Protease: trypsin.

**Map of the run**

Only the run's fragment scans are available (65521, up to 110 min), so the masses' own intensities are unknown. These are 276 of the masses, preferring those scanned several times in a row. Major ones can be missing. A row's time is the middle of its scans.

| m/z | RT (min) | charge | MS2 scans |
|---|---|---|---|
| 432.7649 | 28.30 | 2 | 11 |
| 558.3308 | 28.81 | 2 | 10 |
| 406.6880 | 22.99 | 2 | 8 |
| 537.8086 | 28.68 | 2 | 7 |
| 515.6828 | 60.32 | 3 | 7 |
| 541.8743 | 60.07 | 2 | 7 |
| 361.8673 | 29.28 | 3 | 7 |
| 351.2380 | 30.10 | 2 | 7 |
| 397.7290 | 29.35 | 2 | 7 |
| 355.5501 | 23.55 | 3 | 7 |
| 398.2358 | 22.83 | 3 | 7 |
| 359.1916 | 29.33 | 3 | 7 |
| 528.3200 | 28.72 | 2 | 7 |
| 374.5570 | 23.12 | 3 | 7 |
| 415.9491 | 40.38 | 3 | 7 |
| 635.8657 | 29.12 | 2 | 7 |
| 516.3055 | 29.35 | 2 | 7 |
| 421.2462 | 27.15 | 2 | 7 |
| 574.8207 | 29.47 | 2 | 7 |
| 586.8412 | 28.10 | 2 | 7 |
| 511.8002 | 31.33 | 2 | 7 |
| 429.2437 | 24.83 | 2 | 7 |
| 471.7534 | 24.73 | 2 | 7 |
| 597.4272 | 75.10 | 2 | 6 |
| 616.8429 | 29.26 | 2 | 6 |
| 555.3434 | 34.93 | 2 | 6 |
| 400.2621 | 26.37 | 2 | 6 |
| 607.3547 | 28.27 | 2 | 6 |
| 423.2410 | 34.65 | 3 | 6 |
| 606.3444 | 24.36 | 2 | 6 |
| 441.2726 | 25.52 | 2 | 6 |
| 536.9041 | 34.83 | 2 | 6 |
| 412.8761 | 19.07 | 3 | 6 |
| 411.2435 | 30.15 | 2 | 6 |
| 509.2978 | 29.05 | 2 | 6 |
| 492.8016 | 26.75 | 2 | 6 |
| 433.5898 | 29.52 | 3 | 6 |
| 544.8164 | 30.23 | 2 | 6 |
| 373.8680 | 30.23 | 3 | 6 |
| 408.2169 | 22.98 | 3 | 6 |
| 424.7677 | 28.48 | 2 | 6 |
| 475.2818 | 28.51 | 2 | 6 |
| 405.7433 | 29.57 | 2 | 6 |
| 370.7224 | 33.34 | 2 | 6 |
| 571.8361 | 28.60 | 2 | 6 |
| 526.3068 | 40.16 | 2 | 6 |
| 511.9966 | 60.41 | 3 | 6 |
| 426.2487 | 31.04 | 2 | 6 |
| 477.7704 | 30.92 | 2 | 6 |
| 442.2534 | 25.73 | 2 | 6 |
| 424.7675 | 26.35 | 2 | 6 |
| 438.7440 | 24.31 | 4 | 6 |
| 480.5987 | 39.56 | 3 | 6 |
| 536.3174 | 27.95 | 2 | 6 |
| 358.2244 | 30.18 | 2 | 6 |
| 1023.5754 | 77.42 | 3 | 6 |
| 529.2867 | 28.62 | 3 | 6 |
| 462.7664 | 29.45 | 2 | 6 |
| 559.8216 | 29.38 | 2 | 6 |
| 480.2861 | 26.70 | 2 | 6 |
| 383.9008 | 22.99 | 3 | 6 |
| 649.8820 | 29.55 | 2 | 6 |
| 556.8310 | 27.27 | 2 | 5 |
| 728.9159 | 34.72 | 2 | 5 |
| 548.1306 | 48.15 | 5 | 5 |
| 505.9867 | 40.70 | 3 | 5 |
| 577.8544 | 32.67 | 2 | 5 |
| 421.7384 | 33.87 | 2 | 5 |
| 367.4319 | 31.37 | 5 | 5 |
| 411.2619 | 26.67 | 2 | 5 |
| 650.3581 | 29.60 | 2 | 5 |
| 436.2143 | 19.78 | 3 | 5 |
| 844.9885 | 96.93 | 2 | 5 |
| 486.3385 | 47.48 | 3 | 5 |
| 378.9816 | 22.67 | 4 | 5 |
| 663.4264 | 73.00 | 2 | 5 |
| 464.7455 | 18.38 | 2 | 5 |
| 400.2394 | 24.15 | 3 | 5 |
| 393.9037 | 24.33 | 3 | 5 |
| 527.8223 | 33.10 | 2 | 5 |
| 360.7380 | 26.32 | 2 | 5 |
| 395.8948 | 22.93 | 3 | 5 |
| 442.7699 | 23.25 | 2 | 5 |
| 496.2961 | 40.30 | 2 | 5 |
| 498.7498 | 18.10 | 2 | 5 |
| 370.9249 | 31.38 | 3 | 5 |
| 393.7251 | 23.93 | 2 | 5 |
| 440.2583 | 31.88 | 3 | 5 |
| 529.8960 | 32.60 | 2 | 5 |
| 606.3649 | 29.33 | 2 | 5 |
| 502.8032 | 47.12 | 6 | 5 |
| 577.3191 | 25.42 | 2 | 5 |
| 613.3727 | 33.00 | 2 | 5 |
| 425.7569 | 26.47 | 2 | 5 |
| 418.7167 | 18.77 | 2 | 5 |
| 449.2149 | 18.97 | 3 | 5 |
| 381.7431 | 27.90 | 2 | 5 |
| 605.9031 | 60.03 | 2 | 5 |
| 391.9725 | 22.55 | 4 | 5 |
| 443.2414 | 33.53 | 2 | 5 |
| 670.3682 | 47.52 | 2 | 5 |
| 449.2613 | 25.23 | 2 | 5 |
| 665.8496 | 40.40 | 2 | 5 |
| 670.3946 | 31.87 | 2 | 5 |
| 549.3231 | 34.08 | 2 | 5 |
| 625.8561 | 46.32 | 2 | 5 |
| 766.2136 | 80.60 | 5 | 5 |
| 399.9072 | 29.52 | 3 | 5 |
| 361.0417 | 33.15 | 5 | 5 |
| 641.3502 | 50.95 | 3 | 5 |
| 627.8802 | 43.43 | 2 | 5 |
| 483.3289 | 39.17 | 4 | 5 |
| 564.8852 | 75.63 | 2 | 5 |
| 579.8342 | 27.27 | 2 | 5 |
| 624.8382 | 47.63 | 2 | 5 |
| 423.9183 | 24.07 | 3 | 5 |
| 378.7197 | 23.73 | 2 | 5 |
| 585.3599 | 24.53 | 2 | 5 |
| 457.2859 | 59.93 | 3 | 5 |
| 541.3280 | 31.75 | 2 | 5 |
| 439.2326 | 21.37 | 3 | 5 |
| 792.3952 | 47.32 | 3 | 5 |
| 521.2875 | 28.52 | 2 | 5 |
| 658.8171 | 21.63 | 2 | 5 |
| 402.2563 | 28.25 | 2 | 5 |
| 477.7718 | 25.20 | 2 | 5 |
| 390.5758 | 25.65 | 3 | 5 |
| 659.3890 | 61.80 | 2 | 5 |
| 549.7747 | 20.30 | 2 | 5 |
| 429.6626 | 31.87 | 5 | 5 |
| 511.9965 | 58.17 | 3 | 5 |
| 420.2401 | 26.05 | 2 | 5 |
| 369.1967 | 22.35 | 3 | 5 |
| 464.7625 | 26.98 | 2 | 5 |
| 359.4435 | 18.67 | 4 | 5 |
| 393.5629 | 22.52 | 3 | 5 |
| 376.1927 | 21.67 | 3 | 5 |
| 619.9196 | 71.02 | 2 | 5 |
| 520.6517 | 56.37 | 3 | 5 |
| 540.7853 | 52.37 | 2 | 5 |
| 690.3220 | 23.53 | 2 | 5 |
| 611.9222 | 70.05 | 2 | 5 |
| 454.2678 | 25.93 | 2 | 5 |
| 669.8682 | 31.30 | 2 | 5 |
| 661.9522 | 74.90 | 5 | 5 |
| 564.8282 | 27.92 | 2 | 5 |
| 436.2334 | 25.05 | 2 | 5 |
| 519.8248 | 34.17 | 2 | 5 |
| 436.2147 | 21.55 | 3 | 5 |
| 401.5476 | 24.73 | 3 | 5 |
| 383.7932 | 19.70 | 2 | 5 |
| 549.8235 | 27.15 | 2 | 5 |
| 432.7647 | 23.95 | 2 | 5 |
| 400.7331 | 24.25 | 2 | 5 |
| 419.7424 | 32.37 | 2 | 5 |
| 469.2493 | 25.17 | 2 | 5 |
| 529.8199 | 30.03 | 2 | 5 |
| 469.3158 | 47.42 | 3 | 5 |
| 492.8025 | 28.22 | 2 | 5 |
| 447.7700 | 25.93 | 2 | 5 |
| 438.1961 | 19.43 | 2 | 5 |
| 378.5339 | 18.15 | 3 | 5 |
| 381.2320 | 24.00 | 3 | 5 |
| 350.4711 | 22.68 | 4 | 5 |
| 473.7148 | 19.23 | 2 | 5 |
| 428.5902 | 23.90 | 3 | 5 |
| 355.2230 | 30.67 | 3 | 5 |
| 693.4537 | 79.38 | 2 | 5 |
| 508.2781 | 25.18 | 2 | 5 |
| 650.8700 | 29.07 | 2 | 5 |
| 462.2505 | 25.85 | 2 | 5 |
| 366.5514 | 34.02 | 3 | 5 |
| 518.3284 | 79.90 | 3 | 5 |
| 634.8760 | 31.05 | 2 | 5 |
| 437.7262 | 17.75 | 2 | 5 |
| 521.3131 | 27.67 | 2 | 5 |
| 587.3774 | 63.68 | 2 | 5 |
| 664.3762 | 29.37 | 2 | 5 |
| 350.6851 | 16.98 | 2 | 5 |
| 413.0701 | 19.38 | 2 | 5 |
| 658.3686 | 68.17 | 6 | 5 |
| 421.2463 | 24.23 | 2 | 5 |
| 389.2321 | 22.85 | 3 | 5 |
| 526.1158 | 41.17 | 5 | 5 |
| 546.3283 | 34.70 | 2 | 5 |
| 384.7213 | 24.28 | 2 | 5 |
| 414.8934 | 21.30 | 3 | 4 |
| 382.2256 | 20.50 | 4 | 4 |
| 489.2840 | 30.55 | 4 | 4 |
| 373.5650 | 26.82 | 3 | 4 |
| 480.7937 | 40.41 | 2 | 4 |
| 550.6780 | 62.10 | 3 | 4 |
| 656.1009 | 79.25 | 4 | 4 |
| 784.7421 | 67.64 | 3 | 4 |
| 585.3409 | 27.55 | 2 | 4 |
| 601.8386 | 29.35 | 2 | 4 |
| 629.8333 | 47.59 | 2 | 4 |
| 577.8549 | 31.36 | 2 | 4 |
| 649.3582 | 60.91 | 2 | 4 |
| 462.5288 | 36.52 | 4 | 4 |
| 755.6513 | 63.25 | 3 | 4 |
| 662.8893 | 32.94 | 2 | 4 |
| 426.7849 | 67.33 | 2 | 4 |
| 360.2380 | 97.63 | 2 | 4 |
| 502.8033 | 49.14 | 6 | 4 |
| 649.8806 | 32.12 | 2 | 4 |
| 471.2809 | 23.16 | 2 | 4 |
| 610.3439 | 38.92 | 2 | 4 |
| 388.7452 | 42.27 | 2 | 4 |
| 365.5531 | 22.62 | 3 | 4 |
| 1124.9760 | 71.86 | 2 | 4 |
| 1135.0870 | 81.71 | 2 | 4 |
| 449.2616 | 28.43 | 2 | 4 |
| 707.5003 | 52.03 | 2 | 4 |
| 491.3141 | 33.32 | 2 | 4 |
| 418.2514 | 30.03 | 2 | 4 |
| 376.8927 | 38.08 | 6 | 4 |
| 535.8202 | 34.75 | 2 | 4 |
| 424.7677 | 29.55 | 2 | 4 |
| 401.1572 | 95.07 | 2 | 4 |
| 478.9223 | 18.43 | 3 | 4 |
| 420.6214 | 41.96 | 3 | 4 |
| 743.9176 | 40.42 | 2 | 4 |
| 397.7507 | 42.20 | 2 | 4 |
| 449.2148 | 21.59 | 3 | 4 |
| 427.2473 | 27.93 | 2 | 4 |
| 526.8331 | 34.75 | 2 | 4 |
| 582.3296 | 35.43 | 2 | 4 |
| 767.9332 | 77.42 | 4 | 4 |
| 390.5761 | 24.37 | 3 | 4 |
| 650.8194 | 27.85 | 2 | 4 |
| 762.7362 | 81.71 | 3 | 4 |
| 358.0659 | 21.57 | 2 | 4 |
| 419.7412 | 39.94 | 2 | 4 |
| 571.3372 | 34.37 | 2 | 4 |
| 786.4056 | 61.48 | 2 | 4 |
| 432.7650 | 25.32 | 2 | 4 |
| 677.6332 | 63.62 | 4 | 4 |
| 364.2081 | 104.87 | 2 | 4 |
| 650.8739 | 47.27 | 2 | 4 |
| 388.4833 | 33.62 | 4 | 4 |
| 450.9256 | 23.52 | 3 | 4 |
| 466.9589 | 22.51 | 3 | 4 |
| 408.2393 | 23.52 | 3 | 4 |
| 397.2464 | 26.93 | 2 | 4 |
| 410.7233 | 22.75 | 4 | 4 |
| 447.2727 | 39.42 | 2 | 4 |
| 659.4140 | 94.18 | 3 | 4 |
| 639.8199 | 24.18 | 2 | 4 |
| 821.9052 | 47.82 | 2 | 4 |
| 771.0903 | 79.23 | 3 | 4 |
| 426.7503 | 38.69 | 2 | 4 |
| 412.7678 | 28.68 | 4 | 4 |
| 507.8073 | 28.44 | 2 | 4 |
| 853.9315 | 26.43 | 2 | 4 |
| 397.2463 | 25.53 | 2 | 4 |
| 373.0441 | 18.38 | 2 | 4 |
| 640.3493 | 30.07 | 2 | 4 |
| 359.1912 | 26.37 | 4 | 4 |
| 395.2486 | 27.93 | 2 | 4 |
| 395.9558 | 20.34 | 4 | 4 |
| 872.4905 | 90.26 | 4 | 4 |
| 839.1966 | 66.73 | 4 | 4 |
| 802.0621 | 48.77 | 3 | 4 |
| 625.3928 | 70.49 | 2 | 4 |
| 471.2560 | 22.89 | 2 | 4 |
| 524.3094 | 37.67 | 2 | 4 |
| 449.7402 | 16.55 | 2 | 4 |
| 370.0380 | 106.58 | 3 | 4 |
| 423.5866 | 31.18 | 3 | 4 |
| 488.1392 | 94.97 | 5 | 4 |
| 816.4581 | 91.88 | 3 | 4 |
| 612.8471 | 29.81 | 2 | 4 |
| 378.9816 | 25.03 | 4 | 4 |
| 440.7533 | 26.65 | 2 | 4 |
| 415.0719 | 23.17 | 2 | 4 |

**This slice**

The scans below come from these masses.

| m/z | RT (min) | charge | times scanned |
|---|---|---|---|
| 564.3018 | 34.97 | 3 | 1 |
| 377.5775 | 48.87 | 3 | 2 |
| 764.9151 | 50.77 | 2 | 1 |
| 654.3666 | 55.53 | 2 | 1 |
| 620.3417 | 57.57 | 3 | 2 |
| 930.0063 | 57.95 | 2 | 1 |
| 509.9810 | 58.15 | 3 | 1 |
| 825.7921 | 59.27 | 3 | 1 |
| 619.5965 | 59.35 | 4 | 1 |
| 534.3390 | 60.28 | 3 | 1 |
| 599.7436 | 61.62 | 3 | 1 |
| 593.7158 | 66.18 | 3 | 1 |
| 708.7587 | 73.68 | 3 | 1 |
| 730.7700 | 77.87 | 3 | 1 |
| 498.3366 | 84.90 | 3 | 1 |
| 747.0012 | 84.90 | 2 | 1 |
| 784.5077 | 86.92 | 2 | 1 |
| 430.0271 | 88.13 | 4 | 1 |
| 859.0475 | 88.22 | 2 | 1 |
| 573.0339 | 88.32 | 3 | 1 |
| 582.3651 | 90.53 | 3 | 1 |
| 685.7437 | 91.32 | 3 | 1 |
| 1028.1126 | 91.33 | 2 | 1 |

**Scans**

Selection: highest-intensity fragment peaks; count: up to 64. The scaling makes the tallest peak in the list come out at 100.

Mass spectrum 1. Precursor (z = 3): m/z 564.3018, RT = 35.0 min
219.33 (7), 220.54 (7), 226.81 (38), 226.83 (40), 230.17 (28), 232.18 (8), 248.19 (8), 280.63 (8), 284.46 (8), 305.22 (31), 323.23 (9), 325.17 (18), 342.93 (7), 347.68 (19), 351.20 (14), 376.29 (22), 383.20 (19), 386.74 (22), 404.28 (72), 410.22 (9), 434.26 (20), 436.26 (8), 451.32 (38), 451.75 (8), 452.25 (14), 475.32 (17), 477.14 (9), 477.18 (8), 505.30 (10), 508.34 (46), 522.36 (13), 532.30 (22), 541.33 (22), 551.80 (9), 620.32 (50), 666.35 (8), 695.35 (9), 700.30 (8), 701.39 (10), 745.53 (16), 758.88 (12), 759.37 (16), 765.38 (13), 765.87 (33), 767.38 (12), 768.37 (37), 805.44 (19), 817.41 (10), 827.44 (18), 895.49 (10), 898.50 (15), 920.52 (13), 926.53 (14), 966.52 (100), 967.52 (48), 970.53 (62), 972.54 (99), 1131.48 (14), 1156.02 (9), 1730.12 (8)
Ions assigned: intact tag (305.22); y1 (451.32); b1 (452.25); y9 2+ (620.32); a3 (666.35); b4-CH4SO (701.39); b4 (765.38); y5 (827.44); y6 (926.53)
Sequence: (tmtpro)-M(ox)QNAVSSSDK(tmtpro)
Probability correct: 0.90

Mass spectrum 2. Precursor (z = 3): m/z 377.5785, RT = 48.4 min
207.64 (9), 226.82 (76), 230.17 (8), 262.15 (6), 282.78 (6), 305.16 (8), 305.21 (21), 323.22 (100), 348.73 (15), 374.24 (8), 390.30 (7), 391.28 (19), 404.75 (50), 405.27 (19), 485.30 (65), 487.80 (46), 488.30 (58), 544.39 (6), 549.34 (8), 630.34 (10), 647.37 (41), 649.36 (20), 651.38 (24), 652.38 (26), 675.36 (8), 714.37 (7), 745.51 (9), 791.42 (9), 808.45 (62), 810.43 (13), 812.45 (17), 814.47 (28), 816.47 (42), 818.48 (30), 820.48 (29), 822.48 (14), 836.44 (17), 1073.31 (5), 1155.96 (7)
Ions assigned: no ion series assigned
Sequence: unknown

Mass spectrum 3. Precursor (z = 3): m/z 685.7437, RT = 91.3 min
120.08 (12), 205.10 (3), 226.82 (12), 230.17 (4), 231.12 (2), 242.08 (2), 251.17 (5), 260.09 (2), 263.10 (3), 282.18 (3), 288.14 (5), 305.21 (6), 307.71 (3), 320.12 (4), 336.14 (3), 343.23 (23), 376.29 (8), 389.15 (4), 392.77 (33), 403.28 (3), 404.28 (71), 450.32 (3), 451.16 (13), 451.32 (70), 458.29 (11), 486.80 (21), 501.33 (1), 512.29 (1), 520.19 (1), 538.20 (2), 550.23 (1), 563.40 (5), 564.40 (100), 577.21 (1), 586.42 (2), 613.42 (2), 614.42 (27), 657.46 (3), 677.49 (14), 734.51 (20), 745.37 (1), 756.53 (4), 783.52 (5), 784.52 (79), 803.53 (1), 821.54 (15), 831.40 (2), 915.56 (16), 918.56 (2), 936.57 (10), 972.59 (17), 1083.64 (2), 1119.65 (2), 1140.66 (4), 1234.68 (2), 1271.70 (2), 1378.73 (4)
Ions assigned: F immonium (120.08); int GF (205.10); int VM (231.12); int DSG-H2O (242.08); int DSG (260.09); int FD (263.10); int PLA (282.18); int VMG (288.14); intact tag (305.21); int GFD (320.12); int MGF (336.14); a1 (376.29); b1 (404.28); int MGFD (451.16); y1 (451.32); b2 (501.33); int PLAVM (512.29); y2 (564.40); a3 (586.42); b3 (614.42); y3 (677.49); y4 (734.51); a5 (756.53); b5 (784.52); y5-H2O (803.53); y5 (821.54); b6 (915.56); y6-H2O (918.56); y6 (936.57); b7 (972.59); y7 (1083.64); b8 (1119.65); y8 (1140.66); b9 (1234.68); y9 (1271.70); b11 (1378.73)
Sequence: (tmtpro)-VPLAVMGFDSGILK(tmtpro)
Probability correct: 0.99

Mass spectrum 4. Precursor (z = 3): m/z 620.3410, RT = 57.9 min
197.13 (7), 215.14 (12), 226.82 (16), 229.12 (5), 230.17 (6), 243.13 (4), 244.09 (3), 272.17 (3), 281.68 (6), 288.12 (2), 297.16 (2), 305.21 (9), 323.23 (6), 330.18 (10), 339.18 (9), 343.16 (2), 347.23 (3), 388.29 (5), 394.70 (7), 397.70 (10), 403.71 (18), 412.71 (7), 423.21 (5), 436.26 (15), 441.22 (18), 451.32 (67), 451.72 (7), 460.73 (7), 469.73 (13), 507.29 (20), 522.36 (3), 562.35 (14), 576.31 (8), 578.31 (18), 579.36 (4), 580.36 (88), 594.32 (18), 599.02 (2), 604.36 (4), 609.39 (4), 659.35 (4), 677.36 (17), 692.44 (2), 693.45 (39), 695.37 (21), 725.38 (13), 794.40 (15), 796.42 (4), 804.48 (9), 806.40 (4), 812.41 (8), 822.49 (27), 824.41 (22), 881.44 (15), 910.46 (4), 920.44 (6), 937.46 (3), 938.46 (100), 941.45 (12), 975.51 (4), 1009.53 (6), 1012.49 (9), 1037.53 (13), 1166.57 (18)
Ions assigned: int EI-CO (215.14); int VE (229.12); int EI (243.13); int EGG (244.09); y2-H2O 2+ (281.68); int TEG (288.12); intact tag (305.21); int EGGV (343.16); y3 2+ (347.23); b1 (436.26); y1 (451.32); b2 (507.29); y2-H2O (562.35); b3-H2O (576.31); y2 (580.36); b3 (594.32); b4-H2O (677.36); y3 (693.45); b4 (695.37); a5 (796.42); y4-H2O (804.48); b5-H2O (806.40); y4 (822.49); b5 (824.41); b6 (881.44); a7 (910.46); b7-H2O (920.44); b7 (938.46); a8 (1009.53); b8 (1037.53); b9 (1166.57)
Sequence: (tmtpro)-MASTEGGVEIEK(tmtpro)
Probability correct: 0.99

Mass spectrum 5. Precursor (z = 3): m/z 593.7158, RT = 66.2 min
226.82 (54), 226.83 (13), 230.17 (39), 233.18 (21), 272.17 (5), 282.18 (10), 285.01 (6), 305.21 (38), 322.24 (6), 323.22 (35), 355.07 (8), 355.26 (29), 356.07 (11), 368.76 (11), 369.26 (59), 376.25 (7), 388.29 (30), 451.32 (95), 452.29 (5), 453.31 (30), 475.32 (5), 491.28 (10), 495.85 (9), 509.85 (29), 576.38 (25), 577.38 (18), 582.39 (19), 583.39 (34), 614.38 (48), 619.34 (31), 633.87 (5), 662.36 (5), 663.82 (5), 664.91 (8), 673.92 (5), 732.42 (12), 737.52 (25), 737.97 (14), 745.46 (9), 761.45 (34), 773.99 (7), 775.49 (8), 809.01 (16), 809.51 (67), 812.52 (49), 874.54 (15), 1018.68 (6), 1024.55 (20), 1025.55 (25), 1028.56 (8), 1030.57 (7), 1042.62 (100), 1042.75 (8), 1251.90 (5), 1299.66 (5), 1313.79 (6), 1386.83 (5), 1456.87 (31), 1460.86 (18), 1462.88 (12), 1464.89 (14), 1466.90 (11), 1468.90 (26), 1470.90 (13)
Ions assigned: int PAL (282.18); intact tag (305.21); b1 2+ (369.26); y1 (451.32); b3 2+ (453.31); b4 2+ (509.85); b5 2+ (583.39); y2 (614.38); b6 2+ (664.91); b1 (737.52); y3 (761.45); y4 (874.54); b4 (1018.68); y6 (1042.62)
Sequence: (tmtpro)-K(tmtpro)PALFYK(tmtpro)
Probability correct: 0.99

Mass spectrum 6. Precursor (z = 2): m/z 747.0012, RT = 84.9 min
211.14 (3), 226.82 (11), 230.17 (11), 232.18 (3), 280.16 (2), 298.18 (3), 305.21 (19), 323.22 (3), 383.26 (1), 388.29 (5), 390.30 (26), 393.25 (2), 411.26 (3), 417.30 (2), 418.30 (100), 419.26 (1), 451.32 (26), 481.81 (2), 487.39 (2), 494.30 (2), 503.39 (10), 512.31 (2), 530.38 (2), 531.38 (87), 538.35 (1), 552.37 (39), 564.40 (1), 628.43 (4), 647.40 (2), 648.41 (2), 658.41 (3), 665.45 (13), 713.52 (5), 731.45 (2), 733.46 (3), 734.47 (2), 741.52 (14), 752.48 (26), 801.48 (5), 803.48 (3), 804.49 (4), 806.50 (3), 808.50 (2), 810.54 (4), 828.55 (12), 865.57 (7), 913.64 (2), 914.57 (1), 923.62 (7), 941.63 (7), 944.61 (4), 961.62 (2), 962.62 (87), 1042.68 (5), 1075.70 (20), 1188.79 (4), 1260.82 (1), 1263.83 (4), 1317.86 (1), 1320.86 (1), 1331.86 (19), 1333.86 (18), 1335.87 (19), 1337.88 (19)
Ions assigned: int LP (211.14); int PLS-H2O (280.16); int PLS (298.18); intact tag (305.21); a1 (390.30); int LPLS (411.26); b1 (418.30); y1 (451.32); y6 2+ (481.81); a2 (503.39); int PLSIT (512.31); b2 (531.38); y7 2+ (538.35); y2 (552.37); b3 (628.43); y3 (665.45); a4 (713.52); y4-H2O (734.47); b4 (741.52); y4 (752.48); b5-H2O (810.54); b5 (828.55); y5 (865.57); a6 (913.64); b6-H2O (923.62); b6 (941.63); y6-H2O (944.61); y6 (962.62); b7 (1042.68); y7 (1075.70)
Sequence: (tmtpro)-LLPLSITK(tmtpro)
Probability correct: 0.99

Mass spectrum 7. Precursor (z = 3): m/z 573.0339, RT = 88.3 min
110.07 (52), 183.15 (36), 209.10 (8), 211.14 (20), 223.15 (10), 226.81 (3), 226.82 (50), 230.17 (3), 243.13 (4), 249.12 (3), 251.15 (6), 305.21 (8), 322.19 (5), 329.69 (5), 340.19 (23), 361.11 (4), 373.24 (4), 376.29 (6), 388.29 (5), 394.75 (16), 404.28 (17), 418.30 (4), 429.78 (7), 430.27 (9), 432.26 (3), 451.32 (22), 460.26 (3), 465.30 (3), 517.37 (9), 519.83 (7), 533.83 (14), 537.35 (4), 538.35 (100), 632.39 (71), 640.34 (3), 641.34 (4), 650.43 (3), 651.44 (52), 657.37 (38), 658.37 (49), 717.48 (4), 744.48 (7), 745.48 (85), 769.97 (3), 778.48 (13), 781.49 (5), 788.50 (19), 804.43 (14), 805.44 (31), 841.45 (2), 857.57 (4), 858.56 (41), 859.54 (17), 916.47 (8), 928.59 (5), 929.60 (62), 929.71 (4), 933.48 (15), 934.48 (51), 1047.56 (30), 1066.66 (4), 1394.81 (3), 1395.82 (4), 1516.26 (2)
Ions assigned: H immonium (110.07); int AH (209.10); int HI-CO (223.15); int HI (251.15); intact tag (305.21); int IAH (322.19); a1 (376.29); y4 2+ (394.75); b1 (404.28); y5 2+ (430.27); y1 (451.32); b2 (517.37); b7 2+ (533.83); y2 (538.35); b3 (632.39); y3 (651.44); a4 (717.48); b4 (745.48); y4 (788.50); b5 (858.56); b6 (929.60); b7 (1066.66)
Sequence: (tmtpro)-VLDLIAHISK(tmtpro)
Probability correct: 0.99

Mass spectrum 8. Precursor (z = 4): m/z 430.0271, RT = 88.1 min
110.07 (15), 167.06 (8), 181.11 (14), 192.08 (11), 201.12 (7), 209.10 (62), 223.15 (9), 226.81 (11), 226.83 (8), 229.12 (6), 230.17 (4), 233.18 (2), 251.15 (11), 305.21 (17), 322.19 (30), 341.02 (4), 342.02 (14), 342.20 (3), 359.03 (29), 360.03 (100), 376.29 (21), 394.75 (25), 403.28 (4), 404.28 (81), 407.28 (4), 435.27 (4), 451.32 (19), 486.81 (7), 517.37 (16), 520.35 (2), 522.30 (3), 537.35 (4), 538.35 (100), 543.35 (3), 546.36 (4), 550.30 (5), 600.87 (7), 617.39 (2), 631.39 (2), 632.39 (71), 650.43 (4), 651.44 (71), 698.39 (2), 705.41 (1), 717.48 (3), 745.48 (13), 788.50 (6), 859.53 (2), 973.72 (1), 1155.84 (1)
The same neutral mass as scan 7, at another charge and at about the same time. Shared peaks include that scan's b2, b3, b4, y1, y2, y3, y4 and y4 2+.
Ions assigned: H immonium (110.07); int AH-CO (181.11); int IS (201.12); int AH (209.10); int HI-CO (223.15); int LD (229.12); int HI (251.15); intact tag (305.21); int IAH (322.19); int LDL (342.20); a1 (376.29); y4 2+ (394.75); b1 (404.28); int LIAH (435.27); y1 (451.32); y6 2+ (486.81); b2 (517.37); y2-H2O (520.35); y2 (538.35); y7 2+ (543.35); y8 2+ (600.87); b3 (632.39); y3 (651.44); a4 (717.48); b4 (745.48); y4 (788.50); y5 (859.53)
Sequence: (tmtpro)-VLDLIAHISK(tmtpro)
Probability correct: 0.99

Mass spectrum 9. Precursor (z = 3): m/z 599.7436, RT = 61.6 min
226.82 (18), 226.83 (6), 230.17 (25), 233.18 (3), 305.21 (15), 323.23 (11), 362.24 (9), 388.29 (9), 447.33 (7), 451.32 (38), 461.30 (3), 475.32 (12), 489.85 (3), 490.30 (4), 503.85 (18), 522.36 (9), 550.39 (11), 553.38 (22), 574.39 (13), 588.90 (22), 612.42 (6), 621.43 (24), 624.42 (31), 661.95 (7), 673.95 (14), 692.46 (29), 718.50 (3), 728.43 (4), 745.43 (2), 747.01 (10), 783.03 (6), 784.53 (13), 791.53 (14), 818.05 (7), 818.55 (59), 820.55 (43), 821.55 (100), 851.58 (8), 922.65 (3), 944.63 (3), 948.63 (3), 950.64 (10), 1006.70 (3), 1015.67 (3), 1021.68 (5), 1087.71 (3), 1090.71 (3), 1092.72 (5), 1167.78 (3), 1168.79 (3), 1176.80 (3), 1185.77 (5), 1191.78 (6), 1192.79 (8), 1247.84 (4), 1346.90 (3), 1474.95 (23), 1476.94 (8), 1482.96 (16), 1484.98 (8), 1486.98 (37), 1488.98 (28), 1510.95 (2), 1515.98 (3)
Ions assigned: intact tag (305.21); b1 (362.24); a2 (447.33); y1 (451.32); b2 (475.32); b4 2+ (503.85); y2 (550.39); b5 2+ (553.38); b3 (574.39); b6 2+ (588.90); y6 2+ (612.42); y3 (621.43); b7 2+ (624.42); y7 2+ (661.95); b8 2+ (673.95); y4 (692.46); y8 2+ (718.50); y5 (791.53); b4 (1006.70); b6 (1176.80); b7 (1247.84); b8 (1346.90)
Sequence: (tmtpro)-GIVK(tmtpro)VAAVK(tmtpro)
Probability correct: 0.99

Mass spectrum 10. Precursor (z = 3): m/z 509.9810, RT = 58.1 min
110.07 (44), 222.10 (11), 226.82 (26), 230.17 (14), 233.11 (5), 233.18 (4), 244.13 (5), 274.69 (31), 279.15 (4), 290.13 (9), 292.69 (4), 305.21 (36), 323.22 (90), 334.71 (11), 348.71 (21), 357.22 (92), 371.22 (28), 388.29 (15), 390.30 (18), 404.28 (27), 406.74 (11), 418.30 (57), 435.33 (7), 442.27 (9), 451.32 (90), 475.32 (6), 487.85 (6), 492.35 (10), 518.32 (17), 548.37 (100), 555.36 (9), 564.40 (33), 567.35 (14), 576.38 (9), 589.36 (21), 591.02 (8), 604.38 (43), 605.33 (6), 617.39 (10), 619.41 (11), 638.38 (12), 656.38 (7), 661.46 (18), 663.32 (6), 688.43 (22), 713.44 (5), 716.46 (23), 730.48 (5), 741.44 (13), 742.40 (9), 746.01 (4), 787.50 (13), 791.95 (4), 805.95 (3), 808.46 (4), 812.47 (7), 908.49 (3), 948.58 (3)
Ions assigned: H immonium (110.07); y2 2+ (274.69); intact tag (305.21); b3 2+ (371.22); a1 (390.30); b4 2+ (406.74); b1 (418.30); y1 (451.32); y2 (548.37); a2 (576.38); b2 (604.38); y3 (619.41); a3 (713.44); y4 (716.46); b3 (741.44); y5 (787.50); b4 (812.47)
Sequence: (tmtpro)-LWHAPAPK(tmtpro)
Probability correct: 0.99

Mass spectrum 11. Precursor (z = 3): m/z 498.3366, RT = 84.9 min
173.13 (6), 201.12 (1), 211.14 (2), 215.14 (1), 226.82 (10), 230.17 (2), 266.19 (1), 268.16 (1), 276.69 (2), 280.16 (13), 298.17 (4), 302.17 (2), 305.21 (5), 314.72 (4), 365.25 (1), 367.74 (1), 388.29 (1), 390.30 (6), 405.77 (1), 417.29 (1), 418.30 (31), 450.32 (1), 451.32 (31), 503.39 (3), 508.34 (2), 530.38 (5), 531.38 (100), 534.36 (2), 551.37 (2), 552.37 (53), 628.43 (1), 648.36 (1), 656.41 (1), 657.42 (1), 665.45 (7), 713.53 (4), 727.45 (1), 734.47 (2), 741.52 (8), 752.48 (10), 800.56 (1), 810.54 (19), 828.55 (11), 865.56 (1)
The same neutral mass as scan 6, in a different charge state and at about the same time. Shared peaks include that scan's b3, b4, b5, y1, y2, y3, y4 and y5.
Ions assigned: int LS-CO (173.13); int LS (201.12); int LP (211.14); int IT (215.14); y2 2+ (276.69); int PLS-H2O (280.16); int PLS (298.17); int SIT (302.17); intact tag (305.21); y4-H2O 2+ (367.74); a1 (390.30); b1 (418.30); y1 (451.32); a2 (503.39); b2 (531.38); y2-H2O (534.36); y2 (552.37); b3 (628.43); y3 (665.45); a4 (713.53); y4-H2O (734.47); b4 (741.52); y4 (752.48); a5 (800.56); b5-H2O (810.54); b5 (828.55); y5 (865.56)
Sequence: (tmtpro)-LLPLSITK(tmtpro)
Probability correct: 0.99

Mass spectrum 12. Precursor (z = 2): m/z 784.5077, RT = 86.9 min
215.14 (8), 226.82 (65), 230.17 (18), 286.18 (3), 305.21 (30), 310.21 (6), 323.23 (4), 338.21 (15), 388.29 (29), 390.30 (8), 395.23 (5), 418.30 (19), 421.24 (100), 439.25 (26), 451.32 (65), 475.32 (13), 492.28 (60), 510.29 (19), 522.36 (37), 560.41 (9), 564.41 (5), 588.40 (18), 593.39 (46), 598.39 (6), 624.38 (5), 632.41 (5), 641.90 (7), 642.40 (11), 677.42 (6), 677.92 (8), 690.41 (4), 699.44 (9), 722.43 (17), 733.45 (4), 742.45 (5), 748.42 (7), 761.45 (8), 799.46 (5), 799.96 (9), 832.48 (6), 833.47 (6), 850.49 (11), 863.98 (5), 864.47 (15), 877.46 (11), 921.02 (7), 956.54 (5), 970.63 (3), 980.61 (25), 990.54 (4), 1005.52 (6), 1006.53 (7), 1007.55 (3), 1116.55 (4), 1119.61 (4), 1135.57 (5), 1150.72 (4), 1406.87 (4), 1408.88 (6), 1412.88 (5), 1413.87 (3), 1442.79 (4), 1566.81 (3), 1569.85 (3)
Ions assigned: int ALT (286.18); intact tag (305.21); a1 (390.30); b1 (418.30); y1 (451.32); b2 (475.32); a3 (560.41); b3 (588.40); y2 (598.39); y3 (699.44); b7 (970.63); y6 (980.61); y8 (1150.72)
Sequence: (tmtpro)-IGLPALTFK(tmtpro)
Probability correct: 0.98

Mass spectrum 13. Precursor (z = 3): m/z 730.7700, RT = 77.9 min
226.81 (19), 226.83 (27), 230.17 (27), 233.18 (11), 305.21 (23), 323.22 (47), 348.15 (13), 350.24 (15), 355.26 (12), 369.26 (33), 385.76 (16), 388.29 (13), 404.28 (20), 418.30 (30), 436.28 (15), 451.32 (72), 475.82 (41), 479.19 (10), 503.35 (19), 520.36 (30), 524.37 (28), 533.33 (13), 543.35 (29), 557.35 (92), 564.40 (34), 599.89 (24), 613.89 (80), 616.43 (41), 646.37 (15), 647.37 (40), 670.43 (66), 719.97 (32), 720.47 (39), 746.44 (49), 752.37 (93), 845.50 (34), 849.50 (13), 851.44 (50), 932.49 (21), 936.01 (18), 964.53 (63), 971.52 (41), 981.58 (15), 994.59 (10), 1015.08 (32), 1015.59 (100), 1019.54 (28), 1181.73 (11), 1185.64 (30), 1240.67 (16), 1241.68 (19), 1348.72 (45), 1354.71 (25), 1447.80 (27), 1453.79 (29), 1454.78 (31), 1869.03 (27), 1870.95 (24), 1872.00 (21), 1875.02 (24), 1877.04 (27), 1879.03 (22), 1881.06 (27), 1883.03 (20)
Ions assigned: intact tag (305.21); int PSY (348.15); b1 2+ (369.26); b3 2+ (475.82); int PSYM (479.19); b4 2+ (557.35); b5 2+ (613.89); b6 2+ (670.43); b7 2+ (719.97); b7 2+ 13C (720.47); y6 (752.37); y7 (851.44); y8 (964.53); y10 (1240.67); y10 13C (1241.68); y11 (1354.71); y12 (1453.79); y12 13C (1454.78)
Sequence: (tmtpro)-K(tmtpro)VNYIIVPSYMVR
Probability correct: 0.99

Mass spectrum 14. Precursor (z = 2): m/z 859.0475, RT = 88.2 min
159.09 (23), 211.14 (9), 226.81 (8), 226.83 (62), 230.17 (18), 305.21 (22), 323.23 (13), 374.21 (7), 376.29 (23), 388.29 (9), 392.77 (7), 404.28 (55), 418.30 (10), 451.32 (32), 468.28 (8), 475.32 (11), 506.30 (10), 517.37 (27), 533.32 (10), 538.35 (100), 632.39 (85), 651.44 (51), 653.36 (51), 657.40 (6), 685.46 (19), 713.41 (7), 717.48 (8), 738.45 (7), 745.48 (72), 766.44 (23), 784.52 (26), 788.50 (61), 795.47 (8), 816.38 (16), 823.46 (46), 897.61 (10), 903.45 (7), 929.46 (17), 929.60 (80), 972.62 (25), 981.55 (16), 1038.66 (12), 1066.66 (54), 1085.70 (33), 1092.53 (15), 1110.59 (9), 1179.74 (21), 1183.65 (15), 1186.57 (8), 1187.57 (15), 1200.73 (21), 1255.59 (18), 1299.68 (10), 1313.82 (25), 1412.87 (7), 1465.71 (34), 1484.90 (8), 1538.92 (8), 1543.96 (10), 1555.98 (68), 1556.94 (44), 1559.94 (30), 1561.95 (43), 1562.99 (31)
Same neutral mass as scan 7, at another charge and at about the same time. Recurring here: that scan's b3, b4, b6, b7, y1, y2, y3 and y4.
Ions assigned: intact tag (305.21); a1 (376.29); b1 (404.28); y1 (451.32); b2 (517.37); y2 (538.35); b3 (632.39); y3 (651.44); y9 2+ (657.40); a4 (717.48); b4 (745.48); y4 (788.50); b6 (929.60); y6 (972.62); a7 (1038.66); b7 (1066.66); y7 (1085.70); b8 (1179.74); y8 (1200.73); y9 (1313.82)
Sequence: (tmtpro)-VLDLIAHISK(tmtpro)
Probability correct: 0.99
Probably mixed in: (tmtpro)-YGQLGWTPLYYLNQHFDR, charge 3, m/z 859.10; its peaks: b3 (653.36); b4 (766.44); y6 (816.38); b5 (823.46); y7 (929.46); b7 (1110.59); y9 (1255.59); y11 (1465.71)

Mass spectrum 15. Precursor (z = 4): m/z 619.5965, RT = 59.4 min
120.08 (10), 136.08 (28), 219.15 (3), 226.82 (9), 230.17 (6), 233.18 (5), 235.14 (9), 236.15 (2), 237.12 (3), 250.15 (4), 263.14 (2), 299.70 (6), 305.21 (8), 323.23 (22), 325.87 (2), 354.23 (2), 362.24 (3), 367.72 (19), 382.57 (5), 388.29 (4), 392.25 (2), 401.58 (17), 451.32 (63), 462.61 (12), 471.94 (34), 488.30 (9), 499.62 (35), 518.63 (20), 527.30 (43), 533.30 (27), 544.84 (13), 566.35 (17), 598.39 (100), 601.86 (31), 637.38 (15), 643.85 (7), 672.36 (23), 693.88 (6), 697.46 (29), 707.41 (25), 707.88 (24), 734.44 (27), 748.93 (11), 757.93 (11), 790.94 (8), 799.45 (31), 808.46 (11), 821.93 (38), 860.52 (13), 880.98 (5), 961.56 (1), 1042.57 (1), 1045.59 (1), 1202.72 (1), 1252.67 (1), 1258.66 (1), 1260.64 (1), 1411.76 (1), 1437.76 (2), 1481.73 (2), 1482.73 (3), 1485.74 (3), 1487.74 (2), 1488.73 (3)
Ions assigned: intact tag (305.21); y4 2+ (367.72); b1 (392.25); y1 (451.32); y2 (566.35); y3 (637.38); b6 2+ (643.85); b7 2+ (672.36); b8 2+ (707.88); y4 (734.44); b10 2+ (821.93); y14 2+ (1042.57)
Sequence: (tmtpro)-SEK(tmtpro)DSMGAIDVPADK(tmtpro)
Probability correct: 0.99

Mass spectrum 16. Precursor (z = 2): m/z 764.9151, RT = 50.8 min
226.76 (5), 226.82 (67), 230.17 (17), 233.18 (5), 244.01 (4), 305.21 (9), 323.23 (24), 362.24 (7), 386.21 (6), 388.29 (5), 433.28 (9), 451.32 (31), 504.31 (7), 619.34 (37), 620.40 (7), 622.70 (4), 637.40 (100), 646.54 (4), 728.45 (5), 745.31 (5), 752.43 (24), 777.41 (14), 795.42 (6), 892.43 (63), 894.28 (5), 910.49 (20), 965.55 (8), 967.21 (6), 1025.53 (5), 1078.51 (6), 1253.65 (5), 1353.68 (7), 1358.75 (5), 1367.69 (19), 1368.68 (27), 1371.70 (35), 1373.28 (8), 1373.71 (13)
Ions assigned: intact tag (305.21); b1 (362.24); b2 (433.28); y1 (451.32); b3 (504.31); b4 (619.34); y2 (637.40); y3 (752.43); b6 (777.41); b7 (892.43); y5 (910.49); y6 (1025.53); b8 (1078.51)
Sequence: (tmtpro)-GAADGTDWK(tmtpro)
Probability correct: 0.99

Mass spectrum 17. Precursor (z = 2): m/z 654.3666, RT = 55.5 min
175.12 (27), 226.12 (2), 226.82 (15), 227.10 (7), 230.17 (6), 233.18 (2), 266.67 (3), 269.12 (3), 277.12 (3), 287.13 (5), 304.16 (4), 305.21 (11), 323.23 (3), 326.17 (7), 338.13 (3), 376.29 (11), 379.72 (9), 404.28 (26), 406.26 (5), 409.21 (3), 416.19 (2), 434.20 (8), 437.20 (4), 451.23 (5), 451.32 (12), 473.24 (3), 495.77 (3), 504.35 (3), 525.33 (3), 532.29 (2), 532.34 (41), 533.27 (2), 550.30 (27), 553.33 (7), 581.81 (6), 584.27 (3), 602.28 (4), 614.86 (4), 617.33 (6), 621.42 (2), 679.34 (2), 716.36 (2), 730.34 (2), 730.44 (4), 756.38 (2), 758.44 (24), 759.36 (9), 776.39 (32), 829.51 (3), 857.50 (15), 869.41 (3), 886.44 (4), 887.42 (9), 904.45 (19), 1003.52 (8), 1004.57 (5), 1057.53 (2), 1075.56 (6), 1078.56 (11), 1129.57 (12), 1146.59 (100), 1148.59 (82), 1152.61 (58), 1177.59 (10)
Ions assigned: y1 (175.12); y2-NH3 (287.13); y2 (304.16); intact tag (305.21); int PEV (326.17); a1 (376.29); b1 (404.28); y3-NH3 (434.20); y3 (451.23); int PEVF (473.24); a2 (504.35); b2 (532.34); y4-NH3 (533.27); y4 (550.30); int PEVFE (602.28); y5 (679.34); a4 (730.44); b4 (758.44); y6-NH3 (759.36); y6 (776.39); a5 (829.51); b5 (857.50); y7-H2O (886.44); y7-NH3 (887.42); y7 (904.45); b6 (1004.57)
Sequence: (tmtpro)-VQPEVFER
Probability correct: 0.99

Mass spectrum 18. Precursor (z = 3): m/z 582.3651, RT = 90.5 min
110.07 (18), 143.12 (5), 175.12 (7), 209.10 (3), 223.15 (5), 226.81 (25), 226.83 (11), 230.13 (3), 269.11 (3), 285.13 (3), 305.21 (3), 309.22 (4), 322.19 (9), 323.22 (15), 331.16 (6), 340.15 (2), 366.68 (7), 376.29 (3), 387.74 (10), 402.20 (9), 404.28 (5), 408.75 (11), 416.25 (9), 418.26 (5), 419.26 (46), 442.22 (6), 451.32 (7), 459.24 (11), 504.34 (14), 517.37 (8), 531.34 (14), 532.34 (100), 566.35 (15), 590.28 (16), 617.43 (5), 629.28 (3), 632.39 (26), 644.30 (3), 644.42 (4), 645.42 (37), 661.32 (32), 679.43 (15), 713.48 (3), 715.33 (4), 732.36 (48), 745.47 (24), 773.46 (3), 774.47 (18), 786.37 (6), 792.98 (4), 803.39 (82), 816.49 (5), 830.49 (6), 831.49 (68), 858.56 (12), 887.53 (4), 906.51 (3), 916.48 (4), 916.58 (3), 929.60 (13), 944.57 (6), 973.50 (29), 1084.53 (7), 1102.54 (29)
Relative to scan 14, this peptide measures about 27.99 Da heavier. Recurring here: scan 14's b1, b2, b3, b4, b6 and y1. Moved by the same mass: scan 14's y2 to 566.35, y3 to 679.43, y4 to 816.49.
Ions assigned: H immonium (110.07); intact tag (305.21); a1 (376.29); b1 (404.28); y4 2+ (408.75); y1 (451.32); b2 (517.37); y2 (566.35); b3 (632.39); y3 (679.43); b4 (745.47); y4 (816.49); b5 (858.56); y5 (887.53); b6 (929.60)
Sequence: (tmtpro)-VLDLIAHIS(fo)K(tmtpro)
Probability correct: 0.90

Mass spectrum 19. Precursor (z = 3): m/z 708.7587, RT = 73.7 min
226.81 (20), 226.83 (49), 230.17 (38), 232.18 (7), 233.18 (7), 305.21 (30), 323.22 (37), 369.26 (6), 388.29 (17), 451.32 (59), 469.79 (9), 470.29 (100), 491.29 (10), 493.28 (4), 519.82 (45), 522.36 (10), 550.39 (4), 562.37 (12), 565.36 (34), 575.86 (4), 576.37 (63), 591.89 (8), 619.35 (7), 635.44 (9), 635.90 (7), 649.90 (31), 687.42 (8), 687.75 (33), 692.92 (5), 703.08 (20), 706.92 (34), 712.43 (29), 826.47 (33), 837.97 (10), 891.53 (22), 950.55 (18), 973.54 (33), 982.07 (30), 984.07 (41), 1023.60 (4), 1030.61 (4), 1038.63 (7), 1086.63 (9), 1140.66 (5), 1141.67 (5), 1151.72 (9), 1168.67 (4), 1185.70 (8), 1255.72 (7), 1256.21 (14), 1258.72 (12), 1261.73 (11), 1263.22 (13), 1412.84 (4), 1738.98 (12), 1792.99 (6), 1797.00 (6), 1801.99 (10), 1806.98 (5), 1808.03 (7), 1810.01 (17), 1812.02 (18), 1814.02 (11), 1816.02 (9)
Ions assigned: intact tag (305.21); b1 2+ (369.26); y1 (451.32); b3 2+ (470.29); b4 2+ (519.82); y2 (565.36); b5 2+ (576.37); b6 2+ (649.90); precursor-NH3 3+ (703.08); b7 2+ (706.92); y3 (712.43); y4 (826.47); y5 (973.54); b4 (1038.63); y6 (1086.63); b5 (1151.72); y7-NH3 (1168.67); y7 (1185.70); b7 (1412.84)
Sequence: (tmtpro)-K(tmtpro)SDVLFNFNK(tmtpro)
Probability correct: 0.99

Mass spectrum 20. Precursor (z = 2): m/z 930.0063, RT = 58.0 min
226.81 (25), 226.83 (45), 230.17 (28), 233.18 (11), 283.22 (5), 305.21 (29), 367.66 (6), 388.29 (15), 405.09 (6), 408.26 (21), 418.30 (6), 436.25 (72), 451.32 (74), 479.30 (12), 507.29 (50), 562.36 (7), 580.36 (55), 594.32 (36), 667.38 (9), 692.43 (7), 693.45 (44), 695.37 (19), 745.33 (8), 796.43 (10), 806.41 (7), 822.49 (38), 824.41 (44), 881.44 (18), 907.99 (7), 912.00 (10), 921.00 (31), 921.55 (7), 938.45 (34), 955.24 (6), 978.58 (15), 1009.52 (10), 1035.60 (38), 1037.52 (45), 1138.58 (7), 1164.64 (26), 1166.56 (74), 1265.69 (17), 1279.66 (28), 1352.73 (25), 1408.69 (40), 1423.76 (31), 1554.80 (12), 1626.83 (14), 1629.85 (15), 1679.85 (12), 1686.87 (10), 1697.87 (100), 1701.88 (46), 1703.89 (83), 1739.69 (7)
Same neutral mass as scan 4, in a different charge state and at about the same time. Recurring here: that scan's b6, b7, b8, b9, y1, y2, y3 and y4.
Ions assigned: intact tag (305.21); a1 (408.26); b1 (436.25); y1 (451.32); a2 (479.30); b2 (507.29); y2-H2O (562.36); y2 (580.36); b3 (594.32); a4 (667.38); y3 (693.45); b4 (695.37); b5-H2O (806.41); y4 (822.49); b5 (824.41); b6 (881.44); precursor-H2O 2+ (921.00); y5 (921.55); b7 (938.45); y6 (978.58); a8 (1009.52); y7 (1035.60); b8 (1037.52); a9 (1138.58); y8 (1164.64); b9 (1166.56); y9 (1265.69); b10 (1279.66); y10 (1352.73); b11 (1408.69); y11 (1423.76)
Sequence: (tmtpro)-MASTEGGVEIEK(tmtpro)
Probability correct: 0.99

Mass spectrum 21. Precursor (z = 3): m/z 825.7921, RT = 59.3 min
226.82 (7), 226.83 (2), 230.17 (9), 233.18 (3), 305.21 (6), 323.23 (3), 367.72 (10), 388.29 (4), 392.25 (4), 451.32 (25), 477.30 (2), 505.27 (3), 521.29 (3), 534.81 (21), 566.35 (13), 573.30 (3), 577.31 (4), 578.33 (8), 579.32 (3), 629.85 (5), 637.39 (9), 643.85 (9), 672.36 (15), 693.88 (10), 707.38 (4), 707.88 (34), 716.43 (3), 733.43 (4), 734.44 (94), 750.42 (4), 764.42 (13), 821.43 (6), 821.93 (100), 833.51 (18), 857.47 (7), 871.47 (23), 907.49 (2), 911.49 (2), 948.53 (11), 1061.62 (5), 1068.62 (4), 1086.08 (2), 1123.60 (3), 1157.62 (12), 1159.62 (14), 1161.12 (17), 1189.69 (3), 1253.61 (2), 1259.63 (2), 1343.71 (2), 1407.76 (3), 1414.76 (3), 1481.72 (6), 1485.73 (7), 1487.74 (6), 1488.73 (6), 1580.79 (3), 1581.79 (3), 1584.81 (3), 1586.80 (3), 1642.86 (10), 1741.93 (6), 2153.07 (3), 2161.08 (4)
The same neutral mass as scan 15, in a different charge state and at about the same time. Recurring here: that scan's b7 2+, b8 2+, b10 2+, y1, y2, y3, y4 and y4 2+.
Ions assigned: intact tag (305.21); y4 2+ (367.72); b1 (392.25); y1 (451.32); b3 2+ (477.30); b2 (521.29); b4 2+ (534.81); y2 (566.35); b5 2+ (578.33); y3 (637.39); b6 2+ (643.85); b7 2+ (672.36); b8 2+ (707.88); y4-H2O (716.43); y4 (734.44); b9 2+ (764.42); b10 2+ (821.93); y5 (833.51); b11 2+ (871.47); b12-NH3 2+ (911.49); y6 (948.53); y7 (1061.62); b4 (1068.62); y9 (1189.69); b7 (1343.71); y11 (1407.76); b8 (1414.76); b10 (1642.86); b11 (1741.93)
Sequence: (tmtpro)-SEK(tmtpro)DSMGAIDVPADK(tmtpro)
Probability correct: 0.99

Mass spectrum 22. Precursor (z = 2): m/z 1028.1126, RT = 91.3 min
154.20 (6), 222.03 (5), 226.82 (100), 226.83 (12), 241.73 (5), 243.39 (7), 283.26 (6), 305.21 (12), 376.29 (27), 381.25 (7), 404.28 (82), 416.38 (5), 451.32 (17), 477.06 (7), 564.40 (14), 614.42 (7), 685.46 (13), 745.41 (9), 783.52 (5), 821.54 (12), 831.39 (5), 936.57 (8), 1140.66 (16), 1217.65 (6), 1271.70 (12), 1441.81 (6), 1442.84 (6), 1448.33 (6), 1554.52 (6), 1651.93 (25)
Same neutral mass as scan 3, at another charge and at about the same time. The peaks in common include scan 3's b1, b3, y1, y2, y5, y6, y8 and y9.
Ions assigned: intact tag (305.21); a1 (376.29); int PLAV (381.25); b1 (404.28); y1 (451.32); y2 (564.40); b3 (614.42); b4 (685.46); y5 (821.54); y6 (936.57); y8 (1140.66); y9 (1271.70); y11 (1441.81); y13 (1651.93)
Sequence: (tmtpro)-VPLAVMGFDSGILK(tmtpro)
Probability correct: 0.99

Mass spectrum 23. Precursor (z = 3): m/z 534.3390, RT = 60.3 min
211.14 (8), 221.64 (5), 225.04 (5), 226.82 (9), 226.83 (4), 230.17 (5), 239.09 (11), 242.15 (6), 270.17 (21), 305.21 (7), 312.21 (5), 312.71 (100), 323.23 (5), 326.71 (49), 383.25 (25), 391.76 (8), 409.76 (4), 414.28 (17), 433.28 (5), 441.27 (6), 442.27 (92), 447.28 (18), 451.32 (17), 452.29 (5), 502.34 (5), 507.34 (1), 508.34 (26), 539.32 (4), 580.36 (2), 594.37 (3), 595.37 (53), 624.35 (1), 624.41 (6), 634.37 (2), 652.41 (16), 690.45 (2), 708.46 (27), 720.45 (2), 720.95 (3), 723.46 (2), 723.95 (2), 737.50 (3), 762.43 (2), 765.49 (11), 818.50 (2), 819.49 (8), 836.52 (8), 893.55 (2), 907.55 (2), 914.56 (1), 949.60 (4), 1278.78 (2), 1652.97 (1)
Ions assigned: int PL (211.14); b1 2+ (221.64); int LQ (242.15); b2 2+ (270.17); intact tag (305.21); b3 2+ (326.71); b4 2+ (383.25); y5-H2O 2+ (409.76); a1 (414.28); b1 (442.27); b5 2+ (447.28); y1 (451.32); int PLLQ (452.29); y2 (508.34); b2 (539.32); y3 (595.37); a3 (624.41); b3 (652.41); y4-H2O (690.45); y4 (708.46); a4 (737.50); b4 (765.49); y5-H2O (818.50); y5-NH3 (819.49); y5 (836.52); b5 (893.55); y6 (949.60)
Sequence: (tmtpro)-HPLLQLSGK(tmtpro)
Probability correct: 0.99

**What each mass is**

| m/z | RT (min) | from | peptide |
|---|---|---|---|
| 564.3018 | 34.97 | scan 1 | (tmtpro)-M(ox)QNAVSSSDK(tmtpro) |
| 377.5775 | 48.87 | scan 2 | unlabelled |
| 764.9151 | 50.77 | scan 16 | (tmtpro)-GAADGTDWK(tmtpro) |
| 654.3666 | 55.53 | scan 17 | (tmtpro)-VQPEVFER |
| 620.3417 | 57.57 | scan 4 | (tmtpro)-MASTEGGVEIEK(tmtpro) |
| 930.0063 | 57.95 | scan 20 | (tmtpro)-MASTEGGVEIEK(tmtpro) |
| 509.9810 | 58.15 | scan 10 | (tmtpro)-LWHAPAPK(tmtpro) |
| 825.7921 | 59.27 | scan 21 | (tmtpro)-SEK(tmtpro)DSMGAIDVPADK(tmtpro) |
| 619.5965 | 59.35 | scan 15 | (tmtpro)-SEK(tmtpro)DSMGAIDVPADK(tmtpro) |
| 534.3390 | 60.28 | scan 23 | (tmtpro)-HPLLQLSGK(tmtpro) |
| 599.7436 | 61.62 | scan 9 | (tmtpro)-GIVK(tmtpro)VAAVK(tmtpro) |
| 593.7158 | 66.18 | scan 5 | (tmtpro)-K(tmtpro)PALFYK(tmtpro) |
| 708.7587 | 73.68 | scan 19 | (tmtpro)-K(tmtpro)SDVLFNFNK(tmtpro) |
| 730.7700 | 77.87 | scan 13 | (tmtpro)-K(tmtpro)VNYIIVPSYMVR |
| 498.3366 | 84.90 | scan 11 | (tmtpro)-LLPLSITK(tmtpro) |
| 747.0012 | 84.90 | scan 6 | (tmtpro)-LLPLSITK(tmtpro) |
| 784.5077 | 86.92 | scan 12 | (tmtpro)-IGLPALTFK(tmtpro) |
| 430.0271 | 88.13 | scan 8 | (tmtpro)-VLDLIAHISK(tmtpro) |
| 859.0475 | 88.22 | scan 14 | (tmtpro)-VLDLIAHISK(tmtpro) |
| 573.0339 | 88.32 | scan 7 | (tmtpro)-VLDLIAHISK(tmtpro) |
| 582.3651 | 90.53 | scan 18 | (tmtpro)-VLDLIAHIS(fo)K(tmtpro) |
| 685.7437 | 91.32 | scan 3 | (tmtpro)-VPLAVMGFDSGILK(tmtpro) |
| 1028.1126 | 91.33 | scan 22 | (tmtpro)-VPLAVMGFDSGILK(tmtpro) |